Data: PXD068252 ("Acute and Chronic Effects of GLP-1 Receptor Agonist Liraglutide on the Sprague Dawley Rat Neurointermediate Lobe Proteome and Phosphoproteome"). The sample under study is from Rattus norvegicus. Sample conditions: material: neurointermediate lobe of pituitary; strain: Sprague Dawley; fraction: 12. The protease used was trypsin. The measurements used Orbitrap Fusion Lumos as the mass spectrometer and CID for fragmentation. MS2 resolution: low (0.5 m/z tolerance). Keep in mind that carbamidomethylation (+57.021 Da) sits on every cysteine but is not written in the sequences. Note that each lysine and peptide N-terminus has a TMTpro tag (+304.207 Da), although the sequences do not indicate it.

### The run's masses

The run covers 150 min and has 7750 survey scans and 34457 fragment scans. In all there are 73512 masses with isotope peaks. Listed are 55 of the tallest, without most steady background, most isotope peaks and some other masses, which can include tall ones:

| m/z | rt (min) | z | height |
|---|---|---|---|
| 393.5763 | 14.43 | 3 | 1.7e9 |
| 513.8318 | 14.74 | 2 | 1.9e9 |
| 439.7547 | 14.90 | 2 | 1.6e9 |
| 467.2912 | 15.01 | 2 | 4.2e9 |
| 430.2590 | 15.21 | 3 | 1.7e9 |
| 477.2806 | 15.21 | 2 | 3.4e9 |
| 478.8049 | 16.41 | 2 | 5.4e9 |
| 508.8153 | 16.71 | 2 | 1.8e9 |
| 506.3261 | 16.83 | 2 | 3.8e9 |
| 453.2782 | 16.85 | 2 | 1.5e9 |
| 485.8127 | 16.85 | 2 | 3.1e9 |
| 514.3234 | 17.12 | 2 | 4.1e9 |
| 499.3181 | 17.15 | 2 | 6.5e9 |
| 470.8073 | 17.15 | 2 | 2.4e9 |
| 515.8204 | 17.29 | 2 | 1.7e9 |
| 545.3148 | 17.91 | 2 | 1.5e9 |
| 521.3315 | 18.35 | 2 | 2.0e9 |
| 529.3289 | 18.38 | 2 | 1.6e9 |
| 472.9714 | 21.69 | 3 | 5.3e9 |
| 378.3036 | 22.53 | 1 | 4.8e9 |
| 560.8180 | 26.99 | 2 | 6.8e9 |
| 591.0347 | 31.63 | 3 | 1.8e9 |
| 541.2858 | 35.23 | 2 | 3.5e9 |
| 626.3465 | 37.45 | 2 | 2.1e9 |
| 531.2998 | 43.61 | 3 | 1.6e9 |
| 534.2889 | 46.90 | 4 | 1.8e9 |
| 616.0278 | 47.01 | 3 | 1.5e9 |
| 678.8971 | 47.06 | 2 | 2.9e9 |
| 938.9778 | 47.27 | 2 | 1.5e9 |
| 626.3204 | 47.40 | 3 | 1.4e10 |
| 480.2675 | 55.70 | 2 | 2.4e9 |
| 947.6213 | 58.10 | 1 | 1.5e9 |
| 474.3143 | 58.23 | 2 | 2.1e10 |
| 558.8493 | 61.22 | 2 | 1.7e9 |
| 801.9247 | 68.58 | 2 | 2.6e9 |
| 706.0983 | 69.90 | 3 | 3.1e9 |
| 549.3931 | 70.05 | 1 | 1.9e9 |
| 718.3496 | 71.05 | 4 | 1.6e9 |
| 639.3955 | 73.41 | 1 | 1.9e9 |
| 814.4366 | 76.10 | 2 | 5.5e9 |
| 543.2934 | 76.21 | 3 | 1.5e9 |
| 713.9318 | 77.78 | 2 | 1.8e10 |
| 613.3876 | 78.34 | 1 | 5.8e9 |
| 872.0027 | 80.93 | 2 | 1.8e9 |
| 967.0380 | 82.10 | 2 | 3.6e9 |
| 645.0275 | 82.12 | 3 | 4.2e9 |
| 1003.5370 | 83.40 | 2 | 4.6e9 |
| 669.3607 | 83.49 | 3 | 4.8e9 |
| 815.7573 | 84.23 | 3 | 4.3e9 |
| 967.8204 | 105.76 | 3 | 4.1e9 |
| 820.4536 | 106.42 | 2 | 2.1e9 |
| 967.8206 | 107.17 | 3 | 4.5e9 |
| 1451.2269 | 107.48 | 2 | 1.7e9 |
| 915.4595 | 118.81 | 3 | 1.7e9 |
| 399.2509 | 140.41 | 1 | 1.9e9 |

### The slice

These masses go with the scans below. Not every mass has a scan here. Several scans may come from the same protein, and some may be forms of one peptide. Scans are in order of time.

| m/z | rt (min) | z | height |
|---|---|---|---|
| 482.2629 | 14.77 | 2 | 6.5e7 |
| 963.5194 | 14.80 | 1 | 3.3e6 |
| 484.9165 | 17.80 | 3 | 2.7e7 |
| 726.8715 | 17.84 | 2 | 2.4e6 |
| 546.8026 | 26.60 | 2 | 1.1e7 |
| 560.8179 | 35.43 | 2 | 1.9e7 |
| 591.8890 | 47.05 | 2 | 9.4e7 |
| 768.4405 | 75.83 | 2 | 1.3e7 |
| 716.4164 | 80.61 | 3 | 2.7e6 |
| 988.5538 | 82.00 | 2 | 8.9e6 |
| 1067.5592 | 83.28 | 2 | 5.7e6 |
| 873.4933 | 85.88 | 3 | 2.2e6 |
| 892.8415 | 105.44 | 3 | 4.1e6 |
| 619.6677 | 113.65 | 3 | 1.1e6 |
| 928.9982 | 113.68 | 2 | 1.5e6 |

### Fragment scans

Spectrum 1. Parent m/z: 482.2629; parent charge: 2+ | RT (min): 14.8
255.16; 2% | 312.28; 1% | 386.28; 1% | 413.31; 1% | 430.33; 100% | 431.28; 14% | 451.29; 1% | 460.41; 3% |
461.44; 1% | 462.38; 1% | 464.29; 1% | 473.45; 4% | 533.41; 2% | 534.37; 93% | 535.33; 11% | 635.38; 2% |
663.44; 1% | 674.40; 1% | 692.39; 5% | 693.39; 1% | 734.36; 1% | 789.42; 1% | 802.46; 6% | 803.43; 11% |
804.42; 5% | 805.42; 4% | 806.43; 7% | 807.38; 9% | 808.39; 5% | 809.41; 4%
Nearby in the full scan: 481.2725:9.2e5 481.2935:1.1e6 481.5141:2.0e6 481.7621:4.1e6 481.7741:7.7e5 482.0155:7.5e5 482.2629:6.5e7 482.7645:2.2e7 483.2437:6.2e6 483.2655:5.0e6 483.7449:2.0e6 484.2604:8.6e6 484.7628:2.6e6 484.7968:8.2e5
Peptide call: GGDTGPR
Probability correct: 95%
From: Zinc transporter SLC39A7 (Slc39a7, Q6MGB4)
Fragment matches: [(255.16, "y2-NH3"), (430.33, "y4"), (431.28, "y4 iso1"), (473.45, "precursor-H2O 2+"), (534.37, "b3"), (535.33, "b3 iso1"), (635.38, "b4"), (692.39, "b5"), (693.39, "b5 iso1")]

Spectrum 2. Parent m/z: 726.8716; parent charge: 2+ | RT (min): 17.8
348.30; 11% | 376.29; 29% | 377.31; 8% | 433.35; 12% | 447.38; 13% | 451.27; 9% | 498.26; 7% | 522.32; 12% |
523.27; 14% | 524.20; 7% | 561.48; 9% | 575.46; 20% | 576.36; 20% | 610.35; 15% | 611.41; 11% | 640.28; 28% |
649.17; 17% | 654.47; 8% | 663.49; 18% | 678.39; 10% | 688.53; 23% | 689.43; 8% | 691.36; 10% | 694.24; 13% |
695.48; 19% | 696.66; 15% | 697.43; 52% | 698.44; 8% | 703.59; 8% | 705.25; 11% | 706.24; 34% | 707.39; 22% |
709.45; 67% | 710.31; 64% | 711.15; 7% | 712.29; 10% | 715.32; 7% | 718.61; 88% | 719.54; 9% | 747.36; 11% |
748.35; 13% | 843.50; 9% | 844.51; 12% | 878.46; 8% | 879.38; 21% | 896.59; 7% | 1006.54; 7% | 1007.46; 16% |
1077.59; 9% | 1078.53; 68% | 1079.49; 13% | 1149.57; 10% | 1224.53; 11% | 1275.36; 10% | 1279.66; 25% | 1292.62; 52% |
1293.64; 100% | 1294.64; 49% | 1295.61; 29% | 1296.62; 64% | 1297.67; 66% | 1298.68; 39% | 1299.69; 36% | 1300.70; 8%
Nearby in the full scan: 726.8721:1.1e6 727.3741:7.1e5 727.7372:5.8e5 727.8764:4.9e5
Peptide call: AAQMHSGYQR
Probability correct: 99%
From: RNA-binding protein 14 (Rbm14, M0R9Q1)
Fragment matches: [(348.30, "a1"), (376.29, "b1"), (377.31, "b1 iso1"), (447.38, "b2"), (523.27, "y4"), (575.46, "b3"), (610.35, "y5"), (678.39, "a4"), (688.53, "b4-H2O"), (706.24, "b4"), (747.36, "y6"), (843.50, "b5"), (878.46, "y7"), (1006.54, "y8"), (1077.59, "y9")]

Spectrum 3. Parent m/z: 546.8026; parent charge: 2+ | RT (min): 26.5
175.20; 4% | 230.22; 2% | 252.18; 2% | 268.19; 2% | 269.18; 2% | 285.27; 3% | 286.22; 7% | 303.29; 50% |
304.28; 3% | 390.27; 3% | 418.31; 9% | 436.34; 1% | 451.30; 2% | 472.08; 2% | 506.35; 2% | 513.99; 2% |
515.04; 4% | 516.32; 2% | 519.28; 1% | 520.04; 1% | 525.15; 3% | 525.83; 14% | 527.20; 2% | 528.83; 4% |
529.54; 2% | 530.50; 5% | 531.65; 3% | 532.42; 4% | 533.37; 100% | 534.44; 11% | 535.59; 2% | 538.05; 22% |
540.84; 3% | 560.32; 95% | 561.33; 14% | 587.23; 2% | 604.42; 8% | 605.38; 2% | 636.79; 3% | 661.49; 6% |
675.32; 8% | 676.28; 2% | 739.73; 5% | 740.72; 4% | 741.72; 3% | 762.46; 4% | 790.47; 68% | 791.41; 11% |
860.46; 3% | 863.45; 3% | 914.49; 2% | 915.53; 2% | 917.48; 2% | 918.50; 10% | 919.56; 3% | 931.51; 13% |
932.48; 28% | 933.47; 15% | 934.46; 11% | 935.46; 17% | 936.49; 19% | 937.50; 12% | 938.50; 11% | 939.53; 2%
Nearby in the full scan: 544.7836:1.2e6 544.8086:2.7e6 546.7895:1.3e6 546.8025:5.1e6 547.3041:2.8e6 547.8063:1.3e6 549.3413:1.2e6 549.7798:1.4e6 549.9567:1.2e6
Peptide call: LDAGEQR
Probability correct: 95%
From: Archaemetzincin-2 (Amz2, Q400C7)
Fragment matches: [(175.20, "y1"), (285.27, "y2-H2O"), (286.22, "y2-NH3"), (303.29, "y2"), (390.27, "a1"), (418.31, "b1"), (516.32, "b2-NH3"), (533.37, "b2"), (534.44, "b2 iso1"), (538.05, "precursor-H2O 2+"), (560.32, "y5"), (561.33, "y5 iso1"), (604.42, "b3"), (605.38, "b3 iso1"), (661.49, "b4"), (675.32, "y6"), (676.28, "y6 iso1"), (762.46, "a5"), (790.47, "b5"), (791.41, "b5 iso1"), (918.50, "b6"), (919.56, "b6 iso1")]

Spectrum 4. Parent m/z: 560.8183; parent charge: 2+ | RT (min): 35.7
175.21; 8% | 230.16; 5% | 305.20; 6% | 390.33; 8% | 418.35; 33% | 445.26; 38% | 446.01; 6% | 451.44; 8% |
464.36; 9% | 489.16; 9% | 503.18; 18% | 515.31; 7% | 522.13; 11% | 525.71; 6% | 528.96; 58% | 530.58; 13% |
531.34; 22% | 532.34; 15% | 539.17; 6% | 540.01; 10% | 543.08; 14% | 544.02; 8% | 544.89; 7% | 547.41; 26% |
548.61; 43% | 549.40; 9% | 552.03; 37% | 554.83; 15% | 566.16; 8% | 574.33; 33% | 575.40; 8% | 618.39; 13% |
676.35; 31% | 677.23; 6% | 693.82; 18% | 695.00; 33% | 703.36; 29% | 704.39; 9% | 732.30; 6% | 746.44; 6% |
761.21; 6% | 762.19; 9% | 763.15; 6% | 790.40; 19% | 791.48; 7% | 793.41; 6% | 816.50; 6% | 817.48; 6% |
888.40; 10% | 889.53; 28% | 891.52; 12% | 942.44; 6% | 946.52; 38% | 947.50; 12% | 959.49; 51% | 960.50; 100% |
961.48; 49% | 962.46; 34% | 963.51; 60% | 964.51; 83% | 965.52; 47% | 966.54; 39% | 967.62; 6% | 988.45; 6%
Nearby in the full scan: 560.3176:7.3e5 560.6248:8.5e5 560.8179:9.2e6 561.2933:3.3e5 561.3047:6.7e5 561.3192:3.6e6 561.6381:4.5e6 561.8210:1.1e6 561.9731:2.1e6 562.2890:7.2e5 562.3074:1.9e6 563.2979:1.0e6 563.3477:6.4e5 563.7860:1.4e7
Peptide call: IEENVGR
Probability correct: 98%
From: Calcium-dependent secretion activator 1 (Cadps, Q62717)
Fragment matches: [(175.21, "y1"), (390.33, "a1"), (418.35, "b1"), (445.26, "y4"), (547.41, "b2"), (552.03, "precursor-H2O 2+"), (574.33, "y5"), (575.40, "y5 iso1"), (676.35, "b3"), (677.23, "b3 iso1"), (703.36, "y6"), (704.39, "y6 iso1"), (790.40, "b4"), (791.48, "b4 iso1"), (889.53, "b5"), (946.52, "b6"), (947.50, "b6 iso1")]

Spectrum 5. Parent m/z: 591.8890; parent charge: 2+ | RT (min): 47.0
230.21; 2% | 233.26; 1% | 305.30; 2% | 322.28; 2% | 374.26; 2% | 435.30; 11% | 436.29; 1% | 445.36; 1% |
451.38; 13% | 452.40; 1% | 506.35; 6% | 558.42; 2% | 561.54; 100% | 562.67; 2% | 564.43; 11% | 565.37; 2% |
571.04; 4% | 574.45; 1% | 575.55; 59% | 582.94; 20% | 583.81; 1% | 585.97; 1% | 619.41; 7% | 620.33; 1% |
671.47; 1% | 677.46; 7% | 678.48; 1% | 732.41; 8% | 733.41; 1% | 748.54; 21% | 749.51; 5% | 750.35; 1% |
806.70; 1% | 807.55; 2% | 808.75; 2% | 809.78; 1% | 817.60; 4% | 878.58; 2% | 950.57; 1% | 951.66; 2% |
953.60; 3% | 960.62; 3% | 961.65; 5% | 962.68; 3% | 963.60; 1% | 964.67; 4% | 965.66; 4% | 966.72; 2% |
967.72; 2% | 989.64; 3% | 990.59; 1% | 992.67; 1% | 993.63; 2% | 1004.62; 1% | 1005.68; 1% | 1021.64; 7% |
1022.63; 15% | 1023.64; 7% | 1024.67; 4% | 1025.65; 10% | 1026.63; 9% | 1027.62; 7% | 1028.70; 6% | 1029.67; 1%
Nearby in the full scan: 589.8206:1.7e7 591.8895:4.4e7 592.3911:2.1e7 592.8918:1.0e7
Peptide call: not identified

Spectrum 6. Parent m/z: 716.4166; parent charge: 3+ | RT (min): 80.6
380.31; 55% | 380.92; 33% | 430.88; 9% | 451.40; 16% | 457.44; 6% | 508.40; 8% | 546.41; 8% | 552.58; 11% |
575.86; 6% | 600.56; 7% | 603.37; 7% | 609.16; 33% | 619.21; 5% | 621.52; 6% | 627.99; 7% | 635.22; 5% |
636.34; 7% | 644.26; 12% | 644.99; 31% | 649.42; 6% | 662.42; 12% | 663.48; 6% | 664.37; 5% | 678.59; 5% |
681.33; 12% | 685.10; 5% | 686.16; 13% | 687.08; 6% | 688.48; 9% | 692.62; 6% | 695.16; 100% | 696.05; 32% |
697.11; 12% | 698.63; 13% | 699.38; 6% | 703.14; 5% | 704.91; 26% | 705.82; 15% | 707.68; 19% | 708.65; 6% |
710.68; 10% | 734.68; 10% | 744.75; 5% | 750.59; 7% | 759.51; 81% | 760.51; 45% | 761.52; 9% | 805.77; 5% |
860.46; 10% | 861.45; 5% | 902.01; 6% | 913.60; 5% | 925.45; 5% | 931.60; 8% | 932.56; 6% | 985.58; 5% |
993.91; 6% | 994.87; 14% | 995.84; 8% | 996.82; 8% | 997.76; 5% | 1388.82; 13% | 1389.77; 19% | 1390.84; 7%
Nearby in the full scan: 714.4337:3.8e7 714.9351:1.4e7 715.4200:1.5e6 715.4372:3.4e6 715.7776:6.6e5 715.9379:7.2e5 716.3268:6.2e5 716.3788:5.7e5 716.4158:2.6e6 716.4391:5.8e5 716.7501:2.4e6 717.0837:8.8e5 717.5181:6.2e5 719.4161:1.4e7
Peptide call: AAVGLTGNDIATPPNK
Probability correct: 90%
From: Microtubule-associated protein 4 (Map4, Q5M7W5)
Fragment matches: [(380.31, "y4 2+"), (430.88, "y5 2+"), (451.40, "y1"), (546.41, "b3"), (552.58, "b9 2+"), (603.37, "b4"), (609.16, "b10 2+"), (644.26, "b11 2+"), (662.42, "y3"), (663.48, "y3 iso1"), (686.16, "b12-H2O 2+"), (688.48, "a5"), (695.16, "b12 2+"), (710.68, "precursor-H2O 3+"), (734.68, "b13-H2O 2+"), (759.51, "y4"), (760.51, "y4 iso1"), (860.46, "y5"), (861.45, "y5 iso1"), (913.60, "y6-H2O"), (931.60, "y6"), (1388.82, "b12")]

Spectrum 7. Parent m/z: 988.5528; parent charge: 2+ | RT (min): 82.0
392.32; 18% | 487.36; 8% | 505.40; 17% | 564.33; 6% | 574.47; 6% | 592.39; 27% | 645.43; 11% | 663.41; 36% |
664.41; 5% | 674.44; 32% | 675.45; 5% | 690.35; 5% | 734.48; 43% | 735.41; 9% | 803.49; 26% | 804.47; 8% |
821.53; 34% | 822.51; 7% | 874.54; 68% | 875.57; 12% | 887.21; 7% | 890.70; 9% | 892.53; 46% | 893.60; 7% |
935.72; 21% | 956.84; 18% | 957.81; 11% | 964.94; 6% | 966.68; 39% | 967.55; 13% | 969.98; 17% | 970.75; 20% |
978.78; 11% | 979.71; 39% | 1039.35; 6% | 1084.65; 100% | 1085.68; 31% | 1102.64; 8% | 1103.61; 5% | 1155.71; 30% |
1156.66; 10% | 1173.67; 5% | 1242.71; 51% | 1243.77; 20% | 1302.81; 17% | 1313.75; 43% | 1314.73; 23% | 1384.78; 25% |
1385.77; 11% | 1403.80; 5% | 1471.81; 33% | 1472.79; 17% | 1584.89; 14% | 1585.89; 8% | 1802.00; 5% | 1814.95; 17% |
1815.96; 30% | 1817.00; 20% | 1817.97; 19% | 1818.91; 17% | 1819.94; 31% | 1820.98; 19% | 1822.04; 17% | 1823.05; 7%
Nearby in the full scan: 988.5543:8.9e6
Peptide call: SLSAASAPLAETSTPLR
Probability correct: 99%
From: ProSAAS (Pcsk1n, Q9QXU9)
Fragment matches: [(392.32, "b1"), (487.36, "b2-H2O"), (505.40, "b2"), (564.33, "a3"), (574.47, "b3-H2O"), (592.39, "b3"), (645.43, "b4-H2O"), (663.41, "b4"), (664.41, "b4 iso1"), (674.44, "y6"), (675.45, "y6 iso1"), (734.48, "b5"), (735.41, "b5 iso1"), (803.49, "y7 or b6-H2O"), (821.53, "b6"), (822.51, "b6 iso1"), (874.54, "y8"), (875.57, "y8 iso1"), (892.53, "b7"), (893.60, "b7 iso1"), (979.71, "precursor-H2O 2+"), (1084.65, "y10"), (1085.68, "y10 iso1"), (1102.64, "b9"), (1103.61, "b9 iso1"), (1155.71, "y11"), (1156.66, "y11 iso1"), (1173.67, "b10"), (1242.71, "y12"), (1243.77, "y12 iso1"), (1302.81, "b11"), (1313.75, "y13"), (1314.73, "y13 iso1"), (1384.78, "y14"), (1403.80, "b12"), (1471.81, "y15"), (1584.89, "y16"), (1585.89, "y16 iso1"), (1802.00, "b16")]

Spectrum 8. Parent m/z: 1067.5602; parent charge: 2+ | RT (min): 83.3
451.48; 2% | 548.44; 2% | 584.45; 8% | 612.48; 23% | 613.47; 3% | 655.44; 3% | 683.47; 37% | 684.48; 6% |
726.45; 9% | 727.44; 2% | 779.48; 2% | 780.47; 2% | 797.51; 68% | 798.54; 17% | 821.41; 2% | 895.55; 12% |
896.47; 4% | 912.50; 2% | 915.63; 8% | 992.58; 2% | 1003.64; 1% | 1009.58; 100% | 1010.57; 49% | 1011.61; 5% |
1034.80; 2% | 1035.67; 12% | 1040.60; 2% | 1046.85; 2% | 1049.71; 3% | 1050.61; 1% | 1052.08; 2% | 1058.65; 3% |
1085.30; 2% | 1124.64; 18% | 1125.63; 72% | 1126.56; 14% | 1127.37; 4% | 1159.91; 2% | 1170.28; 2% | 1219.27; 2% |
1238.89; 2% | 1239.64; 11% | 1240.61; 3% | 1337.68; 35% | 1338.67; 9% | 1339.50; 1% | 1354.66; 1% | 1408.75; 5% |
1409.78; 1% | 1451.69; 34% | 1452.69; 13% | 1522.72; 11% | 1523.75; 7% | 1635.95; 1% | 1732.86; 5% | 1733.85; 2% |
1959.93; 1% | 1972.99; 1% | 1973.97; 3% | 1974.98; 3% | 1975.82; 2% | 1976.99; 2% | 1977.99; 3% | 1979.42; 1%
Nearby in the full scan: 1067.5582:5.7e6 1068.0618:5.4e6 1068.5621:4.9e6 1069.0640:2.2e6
Peptide call: PPLAPDDDPDAPAAQLAR
Probability correct: 99%
From: ProSAAS (Pcsk1n, Q9QXU9)
Fragment matches: [(584.45, "a3"), (612.48, "b3"), (613.47, "b3 iso1"), (655.44, "a4"), (683.47, "b4"), (684.48, "b4 iso1"), (726.45, "y7"), (727.44, "y7 iso1"), (779.48, "y8-H2O"), (797.51, "y8"), (798.54, "y8 iso1"), (895.55, "b6"), (896.47, "b6 iso1"), (1009.58, "y10"), (1058.65, "precursor-H2O 2+"), (1124.64, "y11"), (1125.63, "b8"), (1126.56, "b8 iso1"), (1239.64, "y12"), (1240.61, "y12 iso1"), (1337.68, "b10"), (1338.67, "b10 iso1"), (1408.75, "b11"), (1409.78, "b11 iso1"), (1451.69, "y14"), (1452.69, "y14 iso1"), (1522.72, "y15"), (1523.75, "y15 iso1"), (1732.86, "y17"), (1733.85, "y17 iso1")]

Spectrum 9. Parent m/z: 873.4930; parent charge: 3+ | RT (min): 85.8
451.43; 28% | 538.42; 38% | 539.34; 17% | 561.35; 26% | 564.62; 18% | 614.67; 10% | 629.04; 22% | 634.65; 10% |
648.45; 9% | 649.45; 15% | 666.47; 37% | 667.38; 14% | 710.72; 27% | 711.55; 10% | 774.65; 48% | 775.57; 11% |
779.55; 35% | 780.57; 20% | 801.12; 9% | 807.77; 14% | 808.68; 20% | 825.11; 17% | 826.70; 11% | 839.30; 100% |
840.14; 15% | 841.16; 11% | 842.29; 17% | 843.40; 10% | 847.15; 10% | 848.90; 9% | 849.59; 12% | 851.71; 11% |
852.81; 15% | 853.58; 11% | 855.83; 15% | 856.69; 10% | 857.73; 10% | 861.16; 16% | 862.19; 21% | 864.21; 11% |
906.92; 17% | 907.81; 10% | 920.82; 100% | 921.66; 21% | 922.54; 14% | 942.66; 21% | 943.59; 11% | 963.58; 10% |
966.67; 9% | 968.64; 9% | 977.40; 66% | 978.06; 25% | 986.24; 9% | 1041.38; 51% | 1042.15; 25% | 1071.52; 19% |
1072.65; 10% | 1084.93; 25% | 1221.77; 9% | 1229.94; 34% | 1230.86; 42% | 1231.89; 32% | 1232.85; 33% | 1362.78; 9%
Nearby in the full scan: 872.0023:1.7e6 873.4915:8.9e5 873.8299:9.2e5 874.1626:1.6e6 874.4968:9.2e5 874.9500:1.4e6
Peptide call: KYNIEYQEYLQSK
Probability correct: 99%
From: AMSH-like protease (Stambpl1, M0RA63)
Fragment matches: [(451.43, "y1"), (538.42, "y2"), (539.34, "y2 iso1"), (564.62, "b4 2+"), (629.04, "b5 2+"), (648.45, "y3-H2O"), (649.45, "y3-NH3"), (666.47, "y3"), (667.38, "y3 iso1"), (710.72, "b6 2+"), (774.65, "b7 2+"), (779.55, "y4"), (780.57, "y4 iso1"), (839.30, "b8 2+"), (920.82, "b9 2+"), (942.66, "y5"), (943.59, "y5 iso1"), (977.40, "b10 2+"), (1041.38, "b11 2+"), (1084.93, "b12 2+"), (1362.78, "y8")]

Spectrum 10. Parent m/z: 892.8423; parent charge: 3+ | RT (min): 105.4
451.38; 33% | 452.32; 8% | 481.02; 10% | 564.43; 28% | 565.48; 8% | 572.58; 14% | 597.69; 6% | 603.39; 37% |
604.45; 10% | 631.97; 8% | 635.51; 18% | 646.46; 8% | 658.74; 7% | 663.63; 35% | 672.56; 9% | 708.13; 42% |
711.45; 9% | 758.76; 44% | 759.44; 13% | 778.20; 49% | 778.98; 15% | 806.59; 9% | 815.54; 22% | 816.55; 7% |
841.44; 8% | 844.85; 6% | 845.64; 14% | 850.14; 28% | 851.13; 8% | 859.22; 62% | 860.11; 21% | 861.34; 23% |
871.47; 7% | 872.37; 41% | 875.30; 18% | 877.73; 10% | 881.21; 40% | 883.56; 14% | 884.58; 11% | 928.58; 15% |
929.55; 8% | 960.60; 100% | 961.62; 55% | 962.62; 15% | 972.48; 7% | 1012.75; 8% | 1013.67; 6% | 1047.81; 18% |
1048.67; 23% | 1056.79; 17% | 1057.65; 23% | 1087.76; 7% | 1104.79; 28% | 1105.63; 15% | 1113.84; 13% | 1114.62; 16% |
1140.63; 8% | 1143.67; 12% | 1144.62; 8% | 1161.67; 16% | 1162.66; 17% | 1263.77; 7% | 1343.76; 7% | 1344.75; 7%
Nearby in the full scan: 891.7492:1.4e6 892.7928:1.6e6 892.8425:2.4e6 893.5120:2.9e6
Peptide call: NALPDIQSSLATGGSPDLALK
Probability correct: 99%
From: Protein kinase inhibitor beta, cAMP dependent, catalytic, isoform CRA_a (Pkib, F6Q5H6)
Fragment matches: [(451.38, "y1"), (452.32, "y1 iso1"), (481.02, "y6 2+"), (564.43, "y2"), (565.48, "y2 iso1"), (603.39, "b3"), (604.45, "b3 iso1"), (631.97, "y10 2+"), (635.51, "y3"), (663.63, "b10-H2O 2+"), (672.56, "b10 2+ or a4"), (708.13, "b11 2+"), (758.76, "b12 2+"), (778.20, "b13-H2O 2+"), (806.59, "b14-H2O 2+"), (815.54, "b5 or b14 2+"), (845.64, "y5-H2O"), (850.14, "b15-H2O 2+"), (859.22, "b15 2+"), (875.30, "y15 2+"), (928.58, "b6"), (929.55, "b6 iso1"), (960.60, "y6"), (961.62, "y6 iso1"), (1012.75, "b18-H2O 2+"), (1047.81, "y7"), (1056.79, "b7"), (1087.76, "y8-NH3"), (1104.79, "y8"), (1105.63, "y8 iso1"), (1113.84, "b20 2+"), (1143.67, "b8"), (1161.67, "y9"), (1343.76, "b10")]

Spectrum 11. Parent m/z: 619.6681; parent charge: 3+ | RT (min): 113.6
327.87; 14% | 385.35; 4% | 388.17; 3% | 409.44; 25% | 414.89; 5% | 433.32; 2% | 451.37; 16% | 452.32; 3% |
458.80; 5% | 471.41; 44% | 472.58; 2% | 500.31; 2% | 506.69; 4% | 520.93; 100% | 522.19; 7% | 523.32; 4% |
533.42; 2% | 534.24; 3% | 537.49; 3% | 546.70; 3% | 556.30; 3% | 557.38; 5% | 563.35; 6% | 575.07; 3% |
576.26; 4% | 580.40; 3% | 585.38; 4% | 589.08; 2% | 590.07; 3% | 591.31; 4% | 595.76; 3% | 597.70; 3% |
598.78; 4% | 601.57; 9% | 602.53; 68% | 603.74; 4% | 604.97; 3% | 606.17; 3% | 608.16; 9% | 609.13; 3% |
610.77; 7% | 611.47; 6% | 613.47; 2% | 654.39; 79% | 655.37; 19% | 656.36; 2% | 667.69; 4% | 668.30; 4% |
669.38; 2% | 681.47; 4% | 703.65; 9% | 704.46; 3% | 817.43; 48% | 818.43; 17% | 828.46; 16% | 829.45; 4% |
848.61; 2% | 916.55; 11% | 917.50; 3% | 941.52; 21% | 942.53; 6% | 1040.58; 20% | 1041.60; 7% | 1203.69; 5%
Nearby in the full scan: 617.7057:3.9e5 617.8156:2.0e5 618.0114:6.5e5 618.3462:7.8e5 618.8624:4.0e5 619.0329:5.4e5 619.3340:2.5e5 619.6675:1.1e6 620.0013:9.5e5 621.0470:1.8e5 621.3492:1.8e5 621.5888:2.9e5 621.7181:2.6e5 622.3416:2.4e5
Peptide call: FGGDFLVYPGDPLR
Probability correct: 99%
From: tRNA-splicing endonuclease subunit Sen34 (Tsen34, A0ABK0L8H2)
Fragment matches: [(327.87, "y6 2+"), (385.35, "y3"), (409.44, "y7 2+"), (458.80, "y8 2+"), (471.41, "b6 2+"), (500.31, "y4"), (520.93, "b7 2+"), (557.38, "y5"), (602.53, "b8 2+"), (654.39, "y6"), (655.37, "y6 iso1"), (681.47, "b4"), (703.65, "y13 2+"), (817.43, "y7"), (818.43, "y7 iso1"), (828.46, "b5"), (829.45, "b5 iso1"), (916.55, "y8"), (917.50, "y8 iso1"), (941.52, "b6"), (942.53, "b6 iso1"), (1040.58, "b7"), (1041.60, "b7 iso1"), (1203.69, "b8")]

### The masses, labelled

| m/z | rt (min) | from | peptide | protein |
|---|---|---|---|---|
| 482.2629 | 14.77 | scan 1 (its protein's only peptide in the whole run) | GGDTGPR | Slc39a7 (rests on one peptide) |
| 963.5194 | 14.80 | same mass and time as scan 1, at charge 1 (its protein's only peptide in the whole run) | GGDTGPR | Slc39a7 (rests on one peptide) |
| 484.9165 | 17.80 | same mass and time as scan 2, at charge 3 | AAQMHSGYQR | Rbm14 |
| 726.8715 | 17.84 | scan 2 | AAQMHSGYQR | Rbm14 |
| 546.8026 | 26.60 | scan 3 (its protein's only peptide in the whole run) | LDAGEQR | Amz2 (rests on one peptide) |
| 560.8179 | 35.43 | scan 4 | IEENVGR | Cadps |
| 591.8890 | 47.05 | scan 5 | unassigned | - |
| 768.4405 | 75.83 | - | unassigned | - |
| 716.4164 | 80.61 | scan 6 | AAVGLTGNDIATPPNK | Map4 |
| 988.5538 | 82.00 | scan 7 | SLSAASAPLAETSTPLR | Pcsk1n |
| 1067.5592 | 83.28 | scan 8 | PPLAPDDDPDAPAAQLAR | Pcsk1n |
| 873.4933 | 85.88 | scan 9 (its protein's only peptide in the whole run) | KYNIEYQEYLQSK | Stambpl1 (rests on one peptide) |
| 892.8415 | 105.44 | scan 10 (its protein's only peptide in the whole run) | NALPDIQSSLATGGSPDLALK | Pkib (rests on one peptide) |
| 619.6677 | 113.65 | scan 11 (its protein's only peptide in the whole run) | FGGDFLVYPGDPLR | Tsen34 (rests on one peptide) |
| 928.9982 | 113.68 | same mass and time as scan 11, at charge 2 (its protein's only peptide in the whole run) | FGGDFLVYPGDPLR | Tsen34 (rests on one peptide) |

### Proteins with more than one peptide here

- Scans 7 and 8: 2 peptides of ProSAAS (Pcsk1n, Q9QXU9). These scans cover residues 42-58 and 121-138 of its 260 residues.